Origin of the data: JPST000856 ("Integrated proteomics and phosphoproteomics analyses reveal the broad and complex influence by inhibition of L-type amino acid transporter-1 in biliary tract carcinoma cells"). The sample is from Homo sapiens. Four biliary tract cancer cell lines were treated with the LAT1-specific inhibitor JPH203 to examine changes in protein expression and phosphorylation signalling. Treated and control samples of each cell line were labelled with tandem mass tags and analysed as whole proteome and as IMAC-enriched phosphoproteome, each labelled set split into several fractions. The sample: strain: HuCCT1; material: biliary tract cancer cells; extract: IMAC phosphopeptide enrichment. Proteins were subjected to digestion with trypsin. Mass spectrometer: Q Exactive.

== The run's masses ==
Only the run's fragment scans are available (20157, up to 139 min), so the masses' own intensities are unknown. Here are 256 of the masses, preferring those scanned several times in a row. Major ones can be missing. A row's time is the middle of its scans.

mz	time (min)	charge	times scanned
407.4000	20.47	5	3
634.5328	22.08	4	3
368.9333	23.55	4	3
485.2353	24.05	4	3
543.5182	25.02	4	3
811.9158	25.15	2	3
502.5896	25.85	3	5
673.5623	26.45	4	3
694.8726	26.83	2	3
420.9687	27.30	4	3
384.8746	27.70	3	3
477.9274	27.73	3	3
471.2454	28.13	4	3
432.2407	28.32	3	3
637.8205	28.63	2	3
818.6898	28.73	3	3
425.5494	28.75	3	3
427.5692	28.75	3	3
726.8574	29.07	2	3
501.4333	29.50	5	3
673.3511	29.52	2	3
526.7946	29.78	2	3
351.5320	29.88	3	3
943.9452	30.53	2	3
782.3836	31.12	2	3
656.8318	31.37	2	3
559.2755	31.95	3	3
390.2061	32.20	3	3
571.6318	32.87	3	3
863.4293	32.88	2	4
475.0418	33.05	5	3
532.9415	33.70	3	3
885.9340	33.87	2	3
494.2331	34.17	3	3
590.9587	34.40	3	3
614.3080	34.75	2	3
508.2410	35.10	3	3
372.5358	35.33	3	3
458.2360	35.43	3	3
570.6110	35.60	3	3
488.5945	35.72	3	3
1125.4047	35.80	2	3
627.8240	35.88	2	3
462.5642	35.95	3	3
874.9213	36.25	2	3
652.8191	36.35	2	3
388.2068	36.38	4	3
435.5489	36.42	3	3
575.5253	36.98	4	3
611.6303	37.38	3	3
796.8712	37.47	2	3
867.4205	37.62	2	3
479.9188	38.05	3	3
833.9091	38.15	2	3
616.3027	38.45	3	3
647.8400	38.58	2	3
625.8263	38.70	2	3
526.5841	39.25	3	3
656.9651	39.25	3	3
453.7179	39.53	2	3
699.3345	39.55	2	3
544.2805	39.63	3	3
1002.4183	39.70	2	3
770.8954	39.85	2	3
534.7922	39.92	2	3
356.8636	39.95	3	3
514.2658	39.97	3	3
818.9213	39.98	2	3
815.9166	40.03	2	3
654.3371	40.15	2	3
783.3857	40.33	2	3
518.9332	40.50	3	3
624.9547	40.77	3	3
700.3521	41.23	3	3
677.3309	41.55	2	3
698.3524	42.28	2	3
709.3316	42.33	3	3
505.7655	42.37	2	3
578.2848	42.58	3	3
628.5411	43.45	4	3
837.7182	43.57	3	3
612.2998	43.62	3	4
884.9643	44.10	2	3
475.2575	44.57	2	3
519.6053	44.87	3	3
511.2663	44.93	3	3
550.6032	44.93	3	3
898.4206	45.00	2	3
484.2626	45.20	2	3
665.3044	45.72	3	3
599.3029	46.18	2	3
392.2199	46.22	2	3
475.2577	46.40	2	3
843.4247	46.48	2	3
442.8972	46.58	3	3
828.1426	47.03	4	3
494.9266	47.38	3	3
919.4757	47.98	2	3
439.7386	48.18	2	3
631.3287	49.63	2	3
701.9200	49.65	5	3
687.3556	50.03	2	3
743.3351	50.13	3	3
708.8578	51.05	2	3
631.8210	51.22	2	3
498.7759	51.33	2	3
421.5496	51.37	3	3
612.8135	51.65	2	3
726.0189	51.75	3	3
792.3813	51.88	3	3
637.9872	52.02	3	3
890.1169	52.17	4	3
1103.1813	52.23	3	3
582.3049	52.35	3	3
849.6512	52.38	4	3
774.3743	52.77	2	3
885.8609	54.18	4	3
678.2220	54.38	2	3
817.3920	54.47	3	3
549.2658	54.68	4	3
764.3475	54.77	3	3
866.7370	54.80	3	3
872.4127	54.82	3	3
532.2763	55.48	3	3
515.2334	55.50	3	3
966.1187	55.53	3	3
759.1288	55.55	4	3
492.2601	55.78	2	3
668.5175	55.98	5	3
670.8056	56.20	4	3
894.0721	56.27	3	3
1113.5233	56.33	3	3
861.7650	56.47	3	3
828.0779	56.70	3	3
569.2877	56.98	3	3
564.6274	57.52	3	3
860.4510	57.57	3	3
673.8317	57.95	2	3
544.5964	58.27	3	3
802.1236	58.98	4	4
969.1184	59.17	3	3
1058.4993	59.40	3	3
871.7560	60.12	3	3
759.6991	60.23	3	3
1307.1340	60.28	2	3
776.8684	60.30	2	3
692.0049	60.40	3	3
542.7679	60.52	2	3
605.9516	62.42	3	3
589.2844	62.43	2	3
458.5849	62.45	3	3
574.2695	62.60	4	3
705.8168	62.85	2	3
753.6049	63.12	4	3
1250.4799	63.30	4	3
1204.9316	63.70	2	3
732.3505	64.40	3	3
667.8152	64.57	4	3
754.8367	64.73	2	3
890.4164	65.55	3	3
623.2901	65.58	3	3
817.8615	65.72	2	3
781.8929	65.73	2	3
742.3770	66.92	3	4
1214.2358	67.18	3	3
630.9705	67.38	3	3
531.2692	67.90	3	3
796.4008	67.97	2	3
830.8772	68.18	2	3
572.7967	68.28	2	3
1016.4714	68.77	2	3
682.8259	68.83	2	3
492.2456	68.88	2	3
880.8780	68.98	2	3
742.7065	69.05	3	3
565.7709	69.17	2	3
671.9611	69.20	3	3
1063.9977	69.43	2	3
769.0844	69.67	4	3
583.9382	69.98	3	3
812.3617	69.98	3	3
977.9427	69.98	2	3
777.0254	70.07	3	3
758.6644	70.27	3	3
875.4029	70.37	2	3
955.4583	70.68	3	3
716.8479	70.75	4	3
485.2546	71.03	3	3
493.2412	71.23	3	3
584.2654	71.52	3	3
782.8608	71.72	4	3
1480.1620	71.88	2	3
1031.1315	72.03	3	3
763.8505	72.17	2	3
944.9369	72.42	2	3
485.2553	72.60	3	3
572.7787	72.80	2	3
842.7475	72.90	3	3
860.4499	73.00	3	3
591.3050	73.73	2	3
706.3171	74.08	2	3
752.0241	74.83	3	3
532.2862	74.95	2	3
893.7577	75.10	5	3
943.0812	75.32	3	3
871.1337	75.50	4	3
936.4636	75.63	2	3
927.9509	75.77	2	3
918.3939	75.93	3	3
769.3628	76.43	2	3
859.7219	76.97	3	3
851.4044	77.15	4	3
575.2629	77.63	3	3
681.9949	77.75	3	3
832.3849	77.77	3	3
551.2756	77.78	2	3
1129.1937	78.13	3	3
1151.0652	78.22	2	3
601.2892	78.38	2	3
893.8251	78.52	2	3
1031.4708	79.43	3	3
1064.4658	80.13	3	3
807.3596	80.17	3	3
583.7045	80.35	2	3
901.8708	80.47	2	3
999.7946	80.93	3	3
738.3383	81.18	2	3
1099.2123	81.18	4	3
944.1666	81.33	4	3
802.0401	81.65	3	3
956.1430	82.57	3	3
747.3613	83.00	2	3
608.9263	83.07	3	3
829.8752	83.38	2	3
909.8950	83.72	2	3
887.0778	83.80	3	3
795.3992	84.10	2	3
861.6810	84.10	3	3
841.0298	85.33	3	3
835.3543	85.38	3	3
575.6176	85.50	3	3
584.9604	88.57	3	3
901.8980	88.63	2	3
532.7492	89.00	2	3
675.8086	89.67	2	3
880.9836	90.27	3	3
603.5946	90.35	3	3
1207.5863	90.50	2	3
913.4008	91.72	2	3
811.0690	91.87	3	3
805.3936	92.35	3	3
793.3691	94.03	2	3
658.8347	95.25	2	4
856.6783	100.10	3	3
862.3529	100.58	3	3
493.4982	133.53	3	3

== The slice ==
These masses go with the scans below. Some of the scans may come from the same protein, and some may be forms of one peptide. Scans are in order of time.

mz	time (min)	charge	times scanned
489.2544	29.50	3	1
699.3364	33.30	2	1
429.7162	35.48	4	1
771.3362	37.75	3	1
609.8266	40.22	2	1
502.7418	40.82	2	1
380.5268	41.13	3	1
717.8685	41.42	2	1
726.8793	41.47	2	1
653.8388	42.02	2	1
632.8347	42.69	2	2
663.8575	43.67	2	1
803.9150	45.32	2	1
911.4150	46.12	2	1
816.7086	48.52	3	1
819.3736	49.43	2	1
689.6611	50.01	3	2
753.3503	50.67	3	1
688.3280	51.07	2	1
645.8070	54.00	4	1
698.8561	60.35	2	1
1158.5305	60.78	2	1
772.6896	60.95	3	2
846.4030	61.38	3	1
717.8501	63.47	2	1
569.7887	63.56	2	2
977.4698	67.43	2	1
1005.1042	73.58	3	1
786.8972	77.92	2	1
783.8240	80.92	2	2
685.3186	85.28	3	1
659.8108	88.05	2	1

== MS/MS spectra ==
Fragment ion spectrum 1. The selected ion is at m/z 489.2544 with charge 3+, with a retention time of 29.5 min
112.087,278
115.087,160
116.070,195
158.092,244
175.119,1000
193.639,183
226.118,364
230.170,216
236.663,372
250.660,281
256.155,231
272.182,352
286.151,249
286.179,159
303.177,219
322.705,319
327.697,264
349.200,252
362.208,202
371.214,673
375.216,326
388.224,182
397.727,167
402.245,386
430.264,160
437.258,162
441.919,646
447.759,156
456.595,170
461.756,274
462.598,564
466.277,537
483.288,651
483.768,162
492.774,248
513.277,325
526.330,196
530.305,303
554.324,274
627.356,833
Call: [TMT6plex]-RNAT[Phospho]SPQVQR
Estimated confidence: weak
Could also be: [TMT6plex]-RNATS[Phospho]PQVQR (weak)
The fragments leave the site open.
Annotation, assuming the first:
imm. R-NH3: 112.087
y1-NH3: 158.092
y1: 175.119
b1^2: 193.639
PQ internal: 226.118
tag ion: 230.170
b2^2: 250.660
y2-NH3: 286.151
b3^2: 286.179
y2: 303.177
b4-H3PO4^2: 327.697
b5-H3PO4^2: 371.214
y3: 402.245
parent-H3PO4^3: 456.595
b2-NH3: 483.288
b7-H3PO4^2: 483.768
y4-NH3: 513.277
y4: 530.305
b3-NH3: 554.324
y5: 627.356

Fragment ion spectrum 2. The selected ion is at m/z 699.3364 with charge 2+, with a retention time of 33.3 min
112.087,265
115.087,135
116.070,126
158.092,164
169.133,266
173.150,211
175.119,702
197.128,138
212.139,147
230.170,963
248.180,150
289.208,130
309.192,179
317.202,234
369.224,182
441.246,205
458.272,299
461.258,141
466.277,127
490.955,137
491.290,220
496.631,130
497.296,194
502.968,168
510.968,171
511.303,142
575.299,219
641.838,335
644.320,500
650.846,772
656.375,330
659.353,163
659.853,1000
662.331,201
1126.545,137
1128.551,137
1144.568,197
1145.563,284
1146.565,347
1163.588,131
Call: [TMT6plex]-SSGNS[Phospho]PTPVSR
Estimated confidence: moderate
Could also be: [TMT6plex]-SSGNSPT[Phospho]PVSR (very weak)
The fragments leave the site open.
Annotation, assuming the first:
imm. R-NH3: 112.087
y1-NH3: 158.092
y1: 175.119
tag ion: 230.170
a1: 289.208
b1: 317.202
y4-NH3: 441.246
y4: 458.272
b3: 461.258
b4: 575.299
b5-H3PO4: 644.320
y6: 656.375

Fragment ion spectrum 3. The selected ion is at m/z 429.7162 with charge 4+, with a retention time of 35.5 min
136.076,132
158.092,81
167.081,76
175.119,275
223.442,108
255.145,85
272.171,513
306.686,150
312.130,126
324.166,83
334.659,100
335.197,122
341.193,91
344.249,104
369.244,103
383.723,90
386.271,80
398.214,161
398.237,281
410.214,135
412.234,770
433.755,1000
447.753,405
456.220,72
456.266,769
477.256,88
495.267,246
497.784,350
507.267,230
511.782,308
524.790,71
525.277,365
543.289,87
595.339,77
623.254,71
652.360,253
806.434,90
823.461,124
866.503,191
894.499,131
Call: [TMT6plex]-RPEGPGAQAPSS[Phospho]PR
Estimated confidence: strong
Annotation:
y1-NH3: 158.092
y1: 175.119
y2-NH3: 255.145
y2: 272.171
b3^2: 306.686
y5^2: 312.130
b4^2: 335.197
y3-H3PO4: 341.193
b5^2: 383.723
b1: 386.271
b6^2: 412.234
b7^2: 447.753
b8^2: 511.782
y5-H3PO4: 525.277
b3-NH3: 595.339
y5: 623.254
b4-NH3: 652.360
b6-NH3: 806.434
b6: 823.461
a7: 866.503
b7: 894.499

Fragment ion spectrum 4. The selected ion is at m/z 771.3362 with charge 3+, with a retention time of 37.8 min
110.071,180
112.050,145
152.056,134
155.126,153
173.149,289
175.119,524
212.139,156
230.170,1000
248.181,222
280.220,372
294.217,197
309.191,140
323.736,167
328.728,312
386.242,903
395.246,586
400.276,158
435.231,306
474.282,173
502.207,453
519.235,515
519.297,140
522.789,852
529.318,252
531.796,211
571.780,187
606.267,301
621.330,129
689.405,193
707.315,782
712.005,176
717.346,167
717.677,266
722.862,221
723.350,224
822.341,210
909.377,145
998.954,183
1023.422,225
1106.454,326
Call: [TMT6plex]-K[TMT6plex]S[Phospho]DASDM[Oxidation]NSDTSPSC[Carbamidomethyl]R
Estimated confidence: very strong
Annotation:
y1: 175.119
tag ion: 230.170
b1^2: 294.217
b2-H3PO4^2: 328.728
b3-H3PO4^2: 386.242
b3^2: 435.231
y4-NH3: 502.207
y4: 519.235
b6-H3PO4^2: 522.789
b6^2: 571.780
y5: 606.267
y6: 707.315
y7: 822.341
y8: 909.377
y9: 1023.422
y10-CH4SO: 1106.454

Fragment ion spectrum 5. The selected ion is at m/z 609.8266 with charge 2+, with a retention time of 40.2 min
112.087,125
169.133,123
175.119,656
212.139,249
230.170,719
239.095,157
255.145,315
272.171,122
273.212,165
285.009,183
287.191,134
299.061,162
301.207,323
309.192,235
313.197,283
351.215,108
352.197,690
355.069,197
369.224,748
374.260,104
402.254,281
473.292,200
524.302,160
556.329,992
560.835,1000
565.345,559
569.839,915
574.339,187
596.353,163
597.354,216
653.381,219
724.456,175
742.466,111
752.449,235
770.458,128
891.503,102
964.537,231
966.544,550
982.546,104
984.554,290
Call: [TMT6plex]-ATAT[Phospho]PVPPR
Estimated confidence: very strong
Annotation:
imm. R-NH3: 112.087
y1: 175.119
tag ion: 230.170
y2-NH3: 255.145
y2: 272.171
a1: 273.212
b1: 301.207
y3-H2O: 351.215
y3-NH3: 352.197
y3: 369.224
a2: 374.260
b2: 402.254
b3: 473.292
b4-H3PO4: 556.329
parent-H3PO4^2: 560.835
y5: 565.345
b5-H3PO4: 653.381
b6-H3PO4: 752.449

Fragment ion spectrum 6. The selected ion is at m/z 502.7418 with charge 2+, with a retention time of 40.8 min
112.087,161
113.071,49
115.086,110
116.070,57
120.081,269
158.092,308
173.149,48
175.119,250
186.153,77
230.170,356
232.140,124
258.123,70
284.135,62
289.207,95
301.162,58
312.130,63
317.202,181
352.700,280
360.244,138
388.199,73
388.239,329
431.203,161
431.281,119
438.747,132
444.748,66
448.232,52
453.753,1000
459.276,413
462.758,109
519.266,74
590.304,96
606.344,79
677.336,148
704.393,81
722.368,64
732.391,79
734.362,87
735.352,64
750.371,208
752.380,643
Call: [TMT6plex]-SAAFS[Phospho]GR
Estimated confidence: very strong
Annotation:
imm. R-NH3: 112.087
imm. F: 120.081
y1-NH3: 158.092
y1: 175.119
tag ion: 230.170
y2: 232.140
a1: 289.207
y3-H3PO4: 301.162
b1: 317.202
a2: 360.244
b2: 388.239
a3: 431.281
y4-H3PO4: 448.232
parent-H3PO4^2: 453.753
b3: 459.276
y5-H3PO4: 519.266
y6-H3PO4: 590.304
b4: 606.344
b6-H3PO4: 732.391

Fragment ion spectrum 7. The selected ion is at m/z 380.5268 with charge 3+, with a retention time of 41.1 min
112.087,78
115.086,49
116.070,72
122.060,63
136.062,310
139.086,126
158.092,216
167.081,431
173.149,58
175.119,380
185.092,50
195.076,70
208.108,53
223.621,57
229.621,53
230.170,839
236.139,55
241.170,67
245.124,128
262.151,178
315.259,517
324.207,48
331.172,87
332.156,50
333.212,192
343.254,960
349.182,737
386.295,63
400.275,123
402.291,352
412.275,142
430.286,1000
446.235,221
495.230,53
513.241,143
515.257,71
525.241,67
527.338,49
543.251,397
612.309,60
Call: [TMT6plex]-LSPS[Phospho]PSSR
Estimated confidence: very strong
Annotation:
imm. R-NH3: 112.087
y1-NH3: 158.092
SP-H2O internal: 167.081
y1: 175.119
SP internal: 185.092
y4^2: 223.621
tag ion: 230.170
y2-NH3: 245.124
y2: 262.151
a1: 315.259
y3-H2O: 331.172
y3-NH3: 332.156
b1: 343.254
y3: 349.182
a2: 402.291
b2-H2O: 412.275
b2: 430.286
y4: 446.235
y5-H3PO4: 515.257
b3: 527.338
y6-H3PO4: 612.309

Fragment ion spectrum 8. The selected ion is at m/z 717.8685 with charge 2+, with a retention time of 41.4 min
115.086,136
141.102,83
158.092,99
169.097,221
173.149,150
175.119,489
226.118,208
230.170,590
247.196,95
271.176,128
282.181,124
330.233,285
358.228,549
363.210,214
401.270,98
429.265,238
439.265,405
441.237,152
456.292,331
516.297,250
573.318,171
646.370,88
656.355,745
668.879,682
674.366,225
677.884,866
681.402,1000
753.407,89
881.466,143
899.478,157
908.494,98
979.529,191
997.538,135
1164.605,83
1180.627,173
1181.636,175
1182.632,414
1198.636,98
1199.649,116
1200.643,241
Call: [TMT6plex]-QASGT[Phospho]PQPALR
Estimated confidence: very strong
Annotation:
PA-CO internal: 141.102
y1-NH3: 158.092
PA internal: 169.097
y1: 175.119
PQ internal: 226.118
tag ion: 230.170
y2-NH3: 271.176
PAL internal: 282.181
a1: 330.233
b1: 358.228
a2: 401.270
b2: 429.265
y4-NH3: 439.265
y4: 456.292
b3: 516.297
b4: 573.318
b5-H3PO4: 656.355
parent-H3PO4^2: 668.879
y6: 681.402
b6-H3PO4: 753.407
b7-H3PO4: 881.466
y9-H3PO4: 908.494
y10-H3PO4: 979.529

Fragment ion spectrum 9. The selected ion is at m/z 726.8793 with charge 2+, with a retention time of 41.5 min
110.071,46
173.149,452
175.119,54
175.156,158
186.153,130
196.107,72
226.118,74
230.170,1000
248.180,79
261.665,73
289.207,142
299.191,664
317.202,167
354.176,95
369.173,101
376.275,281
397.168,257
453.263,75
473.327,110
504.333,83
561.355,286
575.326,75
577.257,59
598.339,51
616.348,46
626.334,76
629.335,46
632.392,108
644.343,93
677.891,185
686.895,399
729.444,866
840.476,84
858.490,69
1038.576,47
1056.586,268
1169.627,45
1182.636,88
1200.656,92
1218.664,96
Call: [TMT6plex]-S[Phospho]PTEPAGQK[TMT6plex]
Estimated confidence: very strong
Annotation:
PAG internal: 226.118
tag ion: 230.170
PAGQ internal: 354.176
a1: 369.173
y1: 376.275
b1: 397.168
y2: 504.333
y3: 561.355
b3-H2O: 577.257
b4-H3PO4: 626.334
y4: 632.392
parent-H3PO4^2: 677.891
y5: 729.444
y6-H2O: 840.476
y6: 858.490
y8-H2O: 1038.576
y8: 1056.586

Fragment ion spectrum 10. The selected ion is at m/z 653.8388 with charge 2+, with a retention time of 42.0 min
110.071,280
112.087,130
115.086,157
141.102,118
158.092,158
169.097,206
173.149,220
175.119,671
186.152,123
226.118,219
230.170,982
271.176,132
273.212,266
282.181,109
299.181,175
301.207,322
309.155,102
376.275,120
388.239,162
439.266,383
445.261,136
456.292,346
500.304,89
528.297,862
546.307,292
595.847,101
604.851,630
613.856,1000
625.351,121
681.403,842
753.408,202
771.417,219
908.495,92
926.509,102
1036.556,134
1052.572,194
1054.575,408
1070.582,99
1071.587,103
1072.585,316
Compared with scan 8, the neutral mass is about 128.06 Da lighter. Shared peaks include scan 8's y1, y4 and y6. Moved by the same mass: that scan's b2 to 301.207 (b1 here), b3 to 388.239 (b2 here), b4 to 445.261 (b3 here).
Call: [TMT6plex]-ASGT[Phospho]PQPALR
Estimated confidence: very strong
Annotation:
imm. R-NH3: 112.087
PA-CO internal: 141.102
y1-NH3: 158.092
PA internal: 169.097
y1: 175.119
PQ internal: 226.118
tag ion: 230.170
y2-NH3: 271.176
a1: 273.212
PAL internal: 282.181
b1: 301.207
b2: 388.239
y4-NH3: 439.266
b3: 445.261
y4: 456.292
b4-H3PO4: 528.297
parent-H3PO4^2: 604.851
b5-H3PO4: 625.351
y6: 681.403
b6-H3PO4: 753.408
y9-H3PO4: 908.495

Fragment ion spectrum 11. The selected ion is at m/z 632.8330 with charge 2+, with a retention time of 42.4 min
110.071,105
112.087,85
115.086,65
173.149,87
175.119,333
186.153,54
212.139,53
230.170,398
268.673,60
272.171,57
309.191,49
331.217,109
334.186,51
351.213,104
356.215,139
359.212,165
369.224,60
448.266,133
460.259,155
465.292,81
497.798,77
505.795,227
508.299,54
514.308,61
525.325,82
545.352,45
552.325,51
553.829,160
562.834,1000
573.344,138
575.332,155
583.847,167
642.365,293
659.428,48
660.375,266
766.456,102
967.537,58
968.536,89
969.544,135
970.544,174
Call: [TMT6plex]-ETLS[Phospho]PPRR
Estimated confidence: very strong
Annotation:
imm. R-NH3: 112.087
y1: 175.119
tag ion: 230.170
y2: 331.217
PPR internal: 351.213
b1: 359.212
b2: 460.259
y4-NH3: 508.299
y4: 525.325
a3: 545.352
b3: 573.344
parent-H3PO4^2: 583.847
b4-H3PO4: 642.365

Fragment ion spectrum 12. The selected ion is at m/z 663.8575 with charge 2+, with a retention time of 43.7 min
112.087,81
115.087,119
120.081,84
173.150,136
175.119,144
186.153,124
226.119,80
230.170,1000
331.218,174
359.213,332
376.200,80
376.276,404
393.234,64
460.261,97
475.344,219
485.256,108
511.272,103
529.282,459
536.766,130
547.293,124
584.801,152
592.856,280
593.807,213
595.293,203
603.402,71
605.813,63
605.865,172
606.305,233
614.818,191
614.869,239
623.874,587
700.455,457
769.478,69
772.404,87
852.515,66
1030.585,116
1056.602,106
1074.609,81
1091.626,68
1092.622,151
Call: [TMT6plex]-ETS[Phospho]PQVK[TMT6plex]
Estimated confidence: very strong
Annotation:
tag ion: 230.170
a1: 331.218
b1: 359.213
y1: 376.276
b2: 460.261
y2: 475.344
b3-H3PO4: 529.282
y3: 603.402
parent-H3PO4^2: 614.869
y4: 700.455
y5-H3PO4: 769.478

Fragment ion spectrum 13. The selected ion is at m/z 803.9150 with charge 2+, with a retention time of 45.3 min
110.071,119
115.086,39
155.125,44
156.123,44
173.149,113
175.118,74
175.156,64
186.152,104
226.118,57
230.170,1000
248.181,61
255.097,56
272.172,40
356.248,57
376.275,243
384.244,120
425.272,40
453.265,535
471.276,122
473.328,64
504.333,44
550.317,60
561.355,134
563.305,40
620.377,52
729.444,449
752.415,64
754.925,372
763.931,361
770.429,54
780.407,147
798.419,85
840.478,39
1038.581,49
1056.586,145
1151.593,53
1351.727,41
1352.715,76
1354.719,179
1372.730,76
Compared with scan 9, the neutral mass is about 154.07 Da heavier. Shared peaks include scan 9's y1, y2, y3, y5 and y8.
Call: [TMT6plex]-PGS[Phospho]PTEPAGQK[TMT6plex]
Estimated confidence: very strong
Annotation:
PAG internal: 226.118
tag ion: 230.170
a2: 356.248
y1: 376.275
b2: 384.244
b3-H3PO4: 453.265
y2: 504.333
b4-H3PO4: 550.317
y3: 561.355
y9-H3PO4^2: 563.305
y5: 729.444
parent-H3PO4^2: 754.925
b6-H3PO4: 780.407
y6-H2O: 840.478
y8-H2O: 1038.581
y8: 1056.586

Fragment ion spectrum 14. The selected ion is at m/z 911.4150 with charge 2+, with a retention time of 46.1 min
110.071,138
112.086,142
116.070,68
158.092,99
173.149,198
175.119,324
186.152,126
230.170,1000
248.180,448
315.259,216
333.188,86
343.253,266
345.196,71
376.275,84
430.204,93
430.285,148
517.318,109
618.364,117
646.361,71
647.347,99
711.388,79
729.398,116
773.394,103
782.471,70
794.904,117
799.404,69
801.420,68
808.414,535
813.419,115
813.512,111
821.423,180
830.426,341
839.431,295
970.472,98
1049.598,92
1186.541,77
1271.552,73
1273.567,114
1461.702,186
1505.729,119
Call: [TMT6plex]-LSSEM[Oxidation]NTS[Phospho]TVNSAR
Estimated confidence: moderate
Could also be: [TMT6plex]-LSSEM[Oxidation]NT[Phospho]STVNSAR (very weak)
The fragments leave the site open.
Annotation, assuming the first:
imm. R-NH3: 112.086
y1-NH3: 158.092
y1: 175.119
tag ion: 230.170
a1: 315.259
y3: 333.188
b1: 343.253
y4-NH3: 430.204
b2: 430.285
b3: 517.318
a4: 618.364
b4: 646.361
y6: 647.347
b5-CH4SO: 729.398

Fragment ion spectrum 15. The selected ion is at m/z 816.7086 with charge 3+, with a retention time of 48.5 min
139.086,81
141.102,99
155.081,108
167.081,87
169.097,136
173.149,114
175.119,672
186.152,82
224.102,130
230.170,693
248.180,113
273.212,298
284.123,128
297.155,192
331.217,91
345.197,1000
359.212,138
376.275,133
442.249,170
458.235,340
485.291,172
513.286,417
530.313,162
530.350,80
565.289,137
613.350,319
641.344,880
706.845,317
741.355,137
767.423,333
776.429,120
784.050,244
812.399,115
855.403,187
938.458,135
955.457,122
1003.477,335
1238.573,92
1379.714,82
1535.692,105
Call: [TMT6plex]-DPAQPMS[Phospho]PGEATQSGARPADR
Estimated confidence: strong
Annotation:
PA-CO internal: 141.102
PG internal: 155.081
PA internal: 169.097
y1: 175.119
tag ion: 230.170
PGE internal: 284.123
PAQ internal: 297.155
b1: 345.197
b2: 442.249
y4: 458.235
a3: 485.291
b3: 513.286
y11^2: 565.289
a4: 613.350
b4: 641.344
y14^2: 706.845
y15-H3PO4^2: 741.355
parent-H3PO4^3: 784.050
y8-NH3: 812.399
y17-H3PO4^2: 855.403
b7-H3PO4: 938.458
y20-H3PO4^2: 1003.477

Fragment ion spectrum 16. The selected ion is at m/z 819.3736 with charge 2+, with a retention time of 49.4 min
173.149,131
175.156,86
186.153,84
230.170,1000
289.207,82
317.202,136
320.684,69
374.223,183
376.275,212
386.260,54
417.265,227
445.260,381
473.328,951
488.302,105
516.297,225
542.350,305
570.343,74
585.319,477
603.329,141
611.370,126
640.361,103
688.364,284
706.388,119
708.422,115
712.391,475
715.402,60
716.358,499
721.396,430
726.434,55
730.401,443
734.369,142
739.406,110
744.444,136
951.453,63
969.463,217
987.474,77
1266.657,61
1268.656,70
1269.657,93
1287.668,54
Call: [TMT6plex]-SGAASMPS[Phospho]S[Phospho]PK[TMT6plex]
Estimated confidence: strong
Could also be: [TMT6plex]-SGAAS[Phospho]MPSS[Phospho]PK[TMT6plex] (very weak)
The fragments leave the site open.
Annotation, assuming the first:
tag ion: 230.170
a1: 289.207
b1: 317.202
b2: 374.223
y1: 376.275
a3: 417.265
b3: 445.260
y2: 473.328
a4: 488.302
b4: 516.297
y3-H3PO4: 542.350
b5-H2O: 585.319
b5: 603.329
b6-H2O: 716.358
b6: 734.369

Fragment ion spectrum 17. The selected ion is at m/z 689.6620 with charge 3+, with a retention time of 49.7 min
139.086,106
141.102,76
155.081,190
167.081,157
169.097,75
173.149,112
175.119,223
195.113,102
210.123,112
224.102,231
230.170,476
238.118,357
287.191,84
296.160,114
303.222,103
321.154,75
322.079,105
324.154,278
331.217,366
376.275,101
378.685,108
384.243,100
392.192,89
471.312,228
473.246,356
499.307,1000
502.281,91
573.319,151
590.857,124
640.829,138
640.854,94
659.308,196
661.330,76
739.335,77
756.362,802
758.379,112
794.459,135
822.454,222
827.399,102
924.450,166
Call: [TMT6plex]-TPAPPEPGS[Phospho]PAPGEGPSGR
Estimated confidence: very strong
Annotation:
PA-CO internal: 141.102
PG internal: 155.081
PA internal: 169.097
y1: 175.119
PP internal: 195.113
tag ion: 230.170
a1: 303.222
y7-H2O^2: 321.154
PGS[Phospho] internal: 322.079
PPE internal: 324.154
b1: 331.217
y8^2: 378.685
a3: 471.312
y5: 473.246
b3: 499.307
y7: 659.308
y8-NH3: 739.335
y8: 756.362
a6: 794.459
b6: 822.454
y9: 827.399
y10: 924.450

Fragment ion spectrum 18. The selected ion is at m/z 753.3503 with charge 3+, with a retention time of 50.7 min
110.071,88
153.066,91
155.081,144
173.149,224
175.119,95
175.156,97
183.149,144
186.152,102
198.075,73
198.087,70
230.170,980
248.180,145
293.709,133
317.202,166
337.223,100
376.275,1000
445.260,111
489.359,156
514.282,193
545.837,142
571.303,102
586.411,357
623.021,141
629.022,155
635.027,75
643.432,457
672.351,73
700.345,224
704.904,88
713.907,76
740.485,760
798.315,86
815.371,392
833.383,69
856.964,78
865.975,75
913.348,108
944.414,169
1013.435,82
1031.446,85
Call: [TMT6plex]-SQS[Phospho]GEDESM[Oxidation]NQPGPIK[TMT6plex]
Estimated confidence: very strong
Annotation:
PG internal: 155.081
tag ion: 230.170
y3^2: 293.709
b1: 317.202
y1: 376.275
b2: 445.260
y2: 489.359
b3-H3PO4: 514.282
b4-H3PO4: 571.303
y3: 586.411
y4: 643.432
b5-H3PO4: 700.345
y5: 740.485
b5: 798.315
b6-H3PO4: 815.371
b6: 913.348
b7-H3PO4: 944.414
b8-H3PO4: 1031.446

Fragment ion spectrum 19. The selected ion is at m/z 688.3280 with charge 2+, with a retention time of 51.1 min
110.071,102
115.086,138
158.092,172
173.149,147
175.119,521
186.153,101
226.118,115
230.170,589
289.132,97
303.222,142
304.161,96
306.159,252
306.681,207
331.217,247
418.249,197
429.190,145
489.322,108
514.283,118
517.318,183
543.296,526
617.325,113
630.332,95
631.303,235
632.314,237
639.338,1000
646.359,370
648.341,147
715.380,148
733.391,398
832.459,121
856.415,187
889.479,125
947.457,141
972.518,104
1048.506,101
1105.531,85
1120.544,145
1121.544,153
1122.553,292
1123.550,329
Call: [TMT6plex]-TSVESVGT[Phospho]MR
Estimated confidence: very strong
Annotation:
y1-NH3: 158.092
y1: 175.119
tag ion: 230.170
y2-NH3: 289.132
a1: 303.222
y2: 306.159
b1: 331.217
b2: 418.249
a3: 489.322
b3: 517.318
y6-H3PO4: 632.314
parent-H3PO4^2: 639.338
b4: 646.359
b5-H2O: 715.380
b5: 733.391
b6: 832.459
b7: 889.479
y9-H3PO4: 947.457
b8-H3PO4: 972.518

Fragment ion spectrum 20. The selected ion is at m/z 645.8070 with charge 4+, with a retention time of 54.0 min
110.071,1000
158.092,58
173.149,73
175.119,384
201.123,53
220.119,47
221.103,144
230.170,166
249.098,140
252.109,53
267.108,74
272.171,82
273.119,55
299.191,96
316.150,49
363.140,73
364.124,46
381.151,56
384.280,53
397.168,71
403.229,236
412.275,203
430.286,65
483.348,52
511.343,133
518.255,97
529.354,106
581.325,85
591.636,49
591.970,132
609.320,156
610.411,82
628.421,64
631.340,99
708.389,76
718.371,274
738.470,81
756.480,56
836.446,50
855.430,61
Call: [TMT6plex]-S[Phospho]LVVQHNEHEDQHSLDLDR
Estimated confidence: very strong
Annotation:
imm. H: 110.071
y1-NH3: 158.092
y1: 175.119
SL internal: 201.123
tag ion: 230.170
EH-H2O internal: 249.098
HN internal: 252.109
EH internal: 267.108
y2-NH3: 273.119
SLD internal: 316.150
HNE-H2O internal: 363.140
HNE internal: 381.151
b1: 397.168
y3: 403.229
b2-H3PO4: 412.275
b3-H3PO4: 511.343
y4: 518.255
a3: 581.325
b3: 609.320
b4-H3PO4: 610.411
y5: 631.340
b4: 708.389
y6: 718.371
b5-H3PO4: 738.470
b5: 836.446
y7: 855.430

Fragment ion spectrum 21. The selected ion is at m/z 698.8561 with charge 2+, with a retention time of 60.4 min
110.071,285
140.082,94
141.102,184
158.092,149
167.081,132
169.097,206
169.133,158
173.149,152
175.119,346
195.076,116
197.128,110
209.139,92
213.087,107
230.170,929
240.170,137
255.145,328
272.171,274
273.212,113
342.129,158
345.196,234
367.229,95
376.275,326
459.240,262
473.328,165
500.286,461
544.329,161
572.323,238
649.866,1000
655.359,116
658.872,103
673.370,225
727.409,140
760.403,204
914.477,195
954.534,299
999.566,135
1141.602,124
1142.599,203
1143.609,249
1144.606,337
Call: [TMT6plex]-DNLTSAT[Phospho]LPR
Estimated confidence: strong
Could also be: [TMT6plex]-DNLTS[Phospho]ATLPR (very weak)
The fragments leave the site open.
Annotation, assuming the first:
y1-NH3: 158.092
y1: 175.119
tag ion: 230.170
y2-NH3: 255.145
y2: 272.171
b1: 345.196
b2: 459.240
a3: 544.329
b3: 572.323
parent-H3PO4^2: 649.866
b4-H2O: 655.359
b4: 673.370
y7-H3PO4: 727.409
b5: 760.403
b7-H3PO4: 914.477
y9-H3PO4: 954.534

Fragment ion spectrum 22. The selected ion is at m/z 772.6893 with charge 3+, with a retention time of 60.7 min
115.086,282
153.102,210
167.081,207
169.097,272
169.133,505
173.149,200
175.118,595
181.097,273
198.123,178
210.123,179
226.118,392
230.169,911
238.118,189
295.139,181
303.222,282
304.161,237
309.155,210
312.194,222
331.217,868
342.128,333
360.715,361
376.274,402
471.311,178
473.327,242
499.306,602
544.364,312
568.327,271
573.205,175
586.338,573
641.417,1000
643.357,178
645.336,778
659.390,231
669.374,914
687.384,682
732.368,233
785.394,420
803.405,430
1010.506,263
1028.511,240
Call: [TMT6plex]-TPASTPVS[Phospho]GT[Phospho]PQASPMIER
Estimated confidence: strong
Annotation:
PA internal: 169.097
y1: 175.118
PQ-CO internal: 198.123
PQ internal: 226.118
tag ion: 230.169
a1: 303.222
y2: 304.161
b1: 331.217
a3: 471.311
b3: 499.306
b4-H2O: 568.327
b4: 586.338
y5: 645.336
a5: 659.390
b5-H2O: 669.374
b5: 687.384
y6: 732.368
y7-H2O: 785.394
y7: 803.405
y9-H2O: 1010.506
y9: 1028.511

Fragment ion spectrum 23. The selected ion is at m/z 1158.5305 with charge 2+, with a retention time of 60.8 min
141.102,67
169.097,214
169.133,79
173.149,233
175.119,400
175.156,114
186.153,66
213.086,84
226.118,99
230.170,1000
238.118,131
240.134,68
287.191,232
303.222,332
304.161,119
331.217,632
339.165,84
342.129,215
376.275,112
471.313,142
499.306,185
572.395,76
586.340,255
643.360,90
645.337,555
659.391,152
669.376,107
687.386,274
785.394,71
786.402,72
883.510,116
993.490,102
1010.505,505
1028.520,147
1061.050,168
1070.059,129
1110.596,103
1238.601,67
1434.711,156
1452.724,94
The same neutral mass as scan 22, in a different charge state and at about the same time. A modification may sit on another residue here, which would move the fragments between the two sites. Shared peaks include that scan's b1, b3, b4, b5, y1, y2 and y5.
Call: [TMT6plex]-TPASTPVSGT[Phospho]PQAS[Phospho]PMIER
Estimated confidence: moderate
Could also be: [TMT6plex]-TPASTPVS[Phospho]GTPQAS[Phospho]PMIER (very weak)
The fragments leave the site open.
Annotation, assuming the first:
PA-CO internal: 141.102
PA internal: 169.097
y1: 175.119
PQ internal: 226.118
tag ion: 230.170
a1: 303.222
y2: 304.161
b1: 331.217
a3: 471.313
b3: 499.306
b4: 586.340
y5: 645.337
a5: 659.391
b5-H2O: 669.376
b5: 687.386
y7-H3PO4: 785.394
y7-H3PO4+i: 786.402
b7: 883.510
y9-H3PO4: 1010.505
b10-H3PO4: 1110.596

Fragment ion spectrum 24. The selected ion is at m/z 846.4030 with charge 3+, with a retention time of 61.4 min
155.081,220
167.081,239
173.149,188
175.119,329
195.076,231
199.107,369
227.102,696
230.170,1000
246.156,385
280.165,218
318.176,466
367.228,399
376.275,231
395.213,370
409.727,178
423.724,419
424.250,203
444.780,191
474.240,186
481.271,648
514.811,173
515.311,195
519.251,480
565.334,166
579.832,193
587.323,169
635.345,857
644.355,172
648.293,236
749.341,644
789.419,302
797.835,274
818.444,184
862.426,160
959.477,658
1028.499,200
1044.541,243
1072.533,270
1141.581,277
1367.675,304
Call: [TMT6plex]-HGGPGPGGPEPELS[Phospho]PITEGSEAR
Estimated confidence: very strong
Annotation:
GP internal: 155.081
y1: 175.119
PE-CO internal: 199.107
PE internal: 227.102
tag ion: 230.170
y2: 246.156
b5^2: 318.176
b1: 367.228
b7^2: 395.213
b8^2: 423.724
b2: 424.250
b3: 481.271
y5: 519.251
b5: 635.345
y6: 648.293
y7: 749.341
b7: 789.419
y8: 862.426
y9: 959.477
y10-H3PO4: 1028.499
a10: 1044.541
b10: 1072.533
y11-H3PO4: 1141.581
y13-H3PO4: 1367.675

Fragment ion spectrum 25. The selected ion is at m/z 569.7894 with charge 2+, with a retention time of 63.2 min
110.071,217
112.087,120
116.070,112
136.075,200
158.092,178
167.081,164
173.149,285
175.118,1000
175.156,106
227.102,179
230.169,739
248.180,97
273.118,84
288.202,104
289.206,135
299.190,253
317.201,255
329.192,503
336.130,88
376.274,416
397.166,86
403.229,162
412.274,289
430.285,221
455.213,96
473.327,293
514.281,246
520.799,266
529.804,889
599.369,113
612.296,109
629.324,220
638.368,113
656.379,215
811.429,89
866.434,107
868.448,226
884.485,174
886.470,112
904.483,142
Call: [TMT6plex]-S[Phospho]LPELDR
Estimated confidence: very strong
Annotation:
imm. R-NH3: 112.087
y1-NH3: 158.092
y1: 175.118
tag ion: 230.169
y2-NH3: 273.118
b1: 397.166
y3: 403.229
b2-H3PO4: 412.274
PELD internal: 455.213
parent-H3PO4^2: 520.799
y5-NH3: 612.296
y5: 629.324
b4-H3PO4: 638.368

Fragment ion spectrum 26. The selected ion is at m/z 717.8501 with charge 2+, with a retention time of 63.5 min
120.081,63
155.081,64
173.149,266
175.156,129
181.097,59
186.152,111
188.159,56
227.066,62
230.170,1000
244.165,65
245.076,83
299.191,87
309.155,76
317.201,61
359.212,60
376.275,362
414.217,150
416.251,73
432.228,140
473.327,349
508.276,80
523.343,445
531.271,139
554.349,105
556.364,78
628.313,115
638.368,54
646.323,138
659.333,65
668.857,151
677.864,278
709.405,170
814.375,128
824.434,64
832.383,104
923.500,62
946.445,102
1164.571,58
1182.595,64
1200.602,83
Call: not identified

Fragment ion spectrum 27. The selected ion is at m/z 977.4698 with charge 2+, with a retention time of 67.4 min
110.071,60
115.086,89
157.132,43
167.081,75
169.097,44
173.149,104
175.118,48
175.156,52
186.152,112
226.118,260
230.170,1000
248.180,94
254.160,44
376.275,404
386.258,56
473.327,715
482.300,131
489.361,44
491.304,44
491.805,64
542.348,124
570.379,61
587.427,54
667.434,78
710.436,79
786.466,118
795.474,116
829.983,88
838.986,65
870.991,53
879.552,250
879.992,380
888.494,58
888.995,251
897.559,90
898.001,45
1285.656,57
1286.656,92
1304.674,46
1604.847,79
Call: no confident match

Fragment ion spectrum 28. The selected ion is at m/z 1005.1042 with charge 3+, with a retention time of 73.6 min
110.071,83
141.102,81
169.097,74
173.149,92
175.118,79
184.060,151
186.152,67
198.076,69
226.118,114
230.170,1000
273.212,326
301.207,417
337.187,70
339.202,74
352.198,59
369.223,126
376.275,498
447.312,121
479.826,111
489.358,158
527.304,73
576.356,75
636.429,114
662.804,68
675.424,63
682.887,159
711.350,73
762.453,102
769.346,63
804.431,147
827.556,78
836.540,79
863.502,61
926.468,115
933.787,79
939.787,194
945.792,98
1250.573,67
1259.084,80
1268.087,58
Call: [TMT6plex]-APES[Phospho]DT[Phospho]GDEDQDQERDTVFLK[TMT6plex]
Estimated confidence: very strong
Annotation:
tag ion: 230.170
a1: 273.212
b1: 301.207
y1: 376.275
y2: 489.358
b3: 527.304
y3: 636.429
y9^2: 682.887
b5-H3PO4: 711.350
y11^2: 804.431
y5: 836.540
y13^2: 926.468

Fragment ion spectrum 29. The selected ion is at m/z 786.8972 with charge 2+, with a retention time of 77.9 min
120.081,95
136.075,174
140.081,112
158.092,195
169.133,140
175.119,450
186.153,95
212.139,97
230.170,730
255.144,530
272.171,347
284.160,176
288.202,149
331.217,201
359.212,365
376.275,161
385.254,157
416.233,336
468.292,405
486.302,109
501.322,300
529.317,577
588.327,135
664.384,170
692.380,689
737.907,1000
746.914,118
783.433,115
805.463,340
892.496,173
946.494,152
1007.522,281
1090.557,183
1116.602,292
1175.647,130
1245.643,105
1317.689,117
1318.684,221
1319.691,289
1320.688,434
Call: [TMT6plex]-EGLYLSDT[Phospho]LPR
Estimated confidence: very strong
Annotation:
imm. Y: 136.075
y1-NH3: 158.092
y1: 175.119
tag ion: 230.170
y2-NH3: 255.144
y2: 272.171
a1: 331.217
b1: 359.212
y3: 385.254
b2: 416.233
y4-H3PO4: 468.292
a3: 501.322
b3: 529.317
a4: 664.384
b4: 692.380
parent-H3PO4^2: 737.907
y7-H3PO4: 783.433
b5: 805.463
b6: 892.496
y8-H3PO4: 946.494
b7: 1007.522
b8-H3PO4: 1090.557
y10-H3PO4: 1116.602

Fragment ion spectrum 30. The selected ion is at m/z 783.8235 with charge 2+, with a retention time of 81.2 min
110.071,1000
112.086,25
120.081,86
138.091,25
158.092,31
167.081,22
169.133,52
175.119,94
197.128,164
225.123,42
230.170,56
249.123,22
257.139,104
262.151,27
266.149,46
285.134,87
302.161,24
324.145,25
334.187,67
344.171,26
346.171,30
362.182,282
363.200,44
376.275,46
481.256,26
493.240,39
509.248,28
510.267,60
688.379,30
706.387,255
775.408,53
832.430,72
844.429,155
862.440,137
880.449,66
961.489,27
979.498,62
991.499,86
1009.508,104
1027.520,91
Call: [Acetyl]-S[Phospho]IHFSS[Phospho]PVFTSR
Estimated confidence: strong
Annotation:
imm. H: 110.071
imm. R-NH3: 112.086
imm. F: 120.081
y1-NH3: 158.092
PV-CO internal: 169.133
y1: 175.119
PV internal: 197.128
b2-H3PO4: 225.123
FT internal: 249.123
HF-CO internal: 257.139
y2: 262.151
HF internal: 285.134
y3-NH3: 346.171
b3-H3PO4: 362.182
y3: 363.200
y4-NH3: 493.240
b4-H3PO4: 509.248
y4: 510.267
y6-H2O: 688.379
y6: 706.387
y7-H3PO4: 775.408
y8-H3PO4: 862.440
y9-H3PO4: 1009.508

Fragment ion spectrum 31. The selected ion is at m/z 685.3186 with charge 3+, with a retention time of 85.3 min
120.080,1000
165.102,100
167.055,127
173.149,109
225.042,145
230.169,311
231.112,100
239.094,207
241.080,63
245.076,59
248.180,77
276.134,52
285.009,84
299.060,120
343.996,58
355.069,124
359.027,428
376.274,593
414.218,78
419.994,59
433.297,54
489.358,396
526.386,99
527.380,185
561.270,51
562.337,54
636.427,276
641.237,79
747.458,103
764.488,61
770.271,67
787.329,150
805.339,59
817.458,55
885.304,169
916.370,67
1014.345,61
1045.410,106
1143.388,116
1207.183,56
Call: [TMT6plex]-S[Phospho]DEEDEEFQFIK[TMT6plex]
Estimated confidence: very strong
Annotation:
imm. F: 120.080
tag ion: 230.169
DE internal: 245.076
FQ internal: 276.134
y1: 376.274
b2-H3PO4: 414.218
y2: 489.358
y3: 636.427
b3: 641.237
y4-NH3: 747.458
y4: 764.488
b4: 770.271
b5-H3PO4: 787.329
b5: 885.304
b6-H3PO4: 916.370
b6: 1014.345
b7-H3PO4: 1045.410
b7: 1143.388

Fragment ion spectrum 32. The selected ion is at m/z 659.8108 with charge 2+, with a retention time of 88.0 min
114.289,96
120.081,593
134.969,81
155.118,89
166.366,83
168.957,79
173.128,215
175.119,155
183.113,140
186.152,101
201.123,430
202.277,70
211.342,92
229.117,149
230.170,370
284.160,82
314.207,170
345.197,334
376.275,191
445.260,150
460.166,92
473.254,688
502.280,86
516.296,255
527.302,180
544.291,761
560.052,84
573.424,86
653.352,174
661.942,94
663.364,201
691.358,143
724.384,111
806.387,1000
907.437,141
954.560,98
Call: [TMT6plex]-DQAFDTLS[Phospho]L
Estimated confidence: very strong
Annotation:
imm. F: 120.081
y2-H3PO4: 201.123
tag ion: 230.170
y3-H3PO4: 314.207
b1: 345.197
a2: 445.260
b2: 473.254
a3: 516.296
b3: 544.291
a4: 663.364
b4: 691.358
b5: 806.387
b6: 907.437

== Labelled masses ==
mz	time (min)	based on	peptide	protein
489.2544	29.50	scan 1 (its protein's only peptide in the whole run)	[TMT6plex]-RNAT[Phospho]SPQVQR (site uncertain)	STK3 (rests on one peptide)
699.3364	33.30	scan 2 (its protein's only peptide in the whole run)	[TMT6plex]-SSGNS[Phospho]PTPVSR (site uncertain)	BAG4 (rests on one peptide)
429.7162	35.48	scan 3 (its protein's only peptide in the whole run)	[TMT6plex]-RPEGPGAQAPSS[Phospho]PR	TXLNA (rests on one peptide)
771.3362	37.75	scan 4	[TMT6plex]-K[TMT6plex]S[Phospho]DASDM[Oxidation]NSDTSPSC[Carbamidomethyl]R	PROSER2
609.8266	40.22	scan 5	[TMT6plex]-ATAT[Phospho]PVPPR	LMNB1
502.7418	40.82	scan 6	[TMT6plex]-SAAFS[Phospho]GR	KRT7 (or a close relative)
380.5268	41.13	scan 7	[TMT6plex]-LSPS[Phospho]PSSR	LMNB1 (or a close relative)
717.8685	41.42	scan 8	[TMT6plex]-QASGT[Phospho]PQPALR	PHLDB2
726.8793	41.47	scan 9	[TMT6plex]-S[Phospho]PTEPAGQK[TMT6plex]	MYBBP1A
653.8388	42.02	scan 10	[TMT6plex]-ASGT[Phospho]PQPALR	PHLDB2
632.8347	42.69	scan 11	[TMT6plex]-ETLS[Phospho]PPRR	TFPT
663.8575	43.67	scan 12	[TMT6plex]-ETS[Phospho]PQVK[TMT6plex]	REXO4
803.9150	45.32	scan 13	[TMT6plex]-PGS[Phospho]PTEPAGQK[TMT6plex]	MYBBP1A
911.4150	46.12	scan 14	[TMT6plex]-LSSEM[Oxidation]NTS[Phospho]TVNSAR (site uncertain)	LMNB1
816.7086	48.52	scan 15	[TMT6plex]-DPAQPMS[Phospho]PGEATQSGARPADR	MYBBP1A
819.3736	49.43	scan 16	[TMT6plex]-SGAASMPS[Phospho]S[Phospho]PK[TMT6plex] (site uncertain)	PHLDB2
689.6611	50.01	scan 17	[TMT6plex]-TPAPPEPGS[Phospho]PAPGEGPSGR	TFPT
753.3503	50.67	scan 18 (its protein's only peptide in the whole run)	[TMT6plex]-SQS[Phospho]GEDESM[Oxidation]NQPGPIK[TMT6plex]	PEX1 (rests on one peptide)
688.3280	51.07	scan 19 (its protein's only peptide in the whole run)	[TMT6plex]-TSVESVGT[Phospho]MR	STK3 (rests on one peptide)
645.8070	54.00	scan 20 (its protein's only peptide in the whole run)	[TMT6plex]-S[Phospho]LVVQHNEHEDQHSLDLDR	ARHGEF28 (rests on one peptide)
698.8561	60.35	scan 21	[TMT6plex]-DNLTSAT[Phospho]LPR (site uncertain)	PPP1R13L
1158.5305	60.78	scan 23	[TMT6plex]-TPASTPVSGT[Phospho]PQAS[Phospho]PMIER (site uncertain)	BAIAP2L1
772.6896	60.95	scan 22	[TMT6plex]-TPASTPVS[Phospho]GT[Phospho]PQASPMIER	BAIAP2L1
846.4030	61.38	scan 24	[TMT6plex]-HGGPGPGGPEPELS[Phospho]PITEGSEAR	PPP1R13L
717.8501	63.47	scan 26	unassigned	-
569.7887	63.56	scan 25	[TMT6plex]-S[Phospho]LPELDR	EPB41L1
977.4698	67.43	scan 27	unassigned	-
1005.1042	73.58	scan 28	[TMT6plex]-APES[Phospho]DT[Phospho]GDEDQDQERDTVFLK[TMT6plex]	EPB41L1
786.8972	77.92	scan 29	[TMT6plex]-EGLYLSDT[Phospho]LPR	PHLDB2
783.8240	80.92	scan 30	[Acetyl]-S[Phospho]IHFSS[Phospho]PVFTSR	KRT7 (or a close relative)
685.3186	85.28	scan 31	[TMT6plex]-S[Phospho]DEEDEEFQFIK[TMT6plex]	MFAP1
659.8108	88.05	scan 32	[TMT6plex]-DQAFDTLS[Phospho]L	PHLDB2

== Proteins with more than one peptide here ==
- Scans 1 and 19: 2 peptides of Serine/threonine-protein kinase 3 (STK3, Q13188). These scans cover residues 329-338 and 381-390 of its 491 residues.
- Scans 5, 7 and 14: 3 peptides of Lamin-B1 (LMNB1, P20700). These scans cover residues 2-10, 277-290 and 390-397 of its 586 residues. 1 of the peptides could also come from a close relative.
- Scans 6 and 30: 2 peptides of Keratin, type II cytoskeletal 7 (KRT7, P08729). These scans cover residues 2-20 of its 469 residues.
- Scans 8, 10, 16, 29 and 32: 5 peptides of Pleckstrin homology-like domain family B member 2 (PHLDB2, Q86SQ0). These scans cover residues 196-206, 400-410, 891-901 and 998-1006 of its 1253 residues.
- Scans 9, 13 and 15: 3 peptides of Myb-binding protein 1A (MYBBP1A, Q9BQG0). These scans cover residues 5-25 and 1265-1275 of its 1328 residues.
- Scans 11 and 17: 2 peptides of TCF3 fusion partner (TFPT, P0C1Z6). These scans cover residues 164-190 of its 253 residues.
- Scans 21 and 24: 2 peptides of RelA-associated inhibitor (PPP1R13L, Q8WUF5). These scans cover residues 302-311 and 554-576 of its 828 residues.
- Scans 25 and 28: 2 peptides of Band 4.1-like protein 1 (EPB41L1, Q9H4G0). These scans cover residues 575-595 and 639-645 of its 881 residues.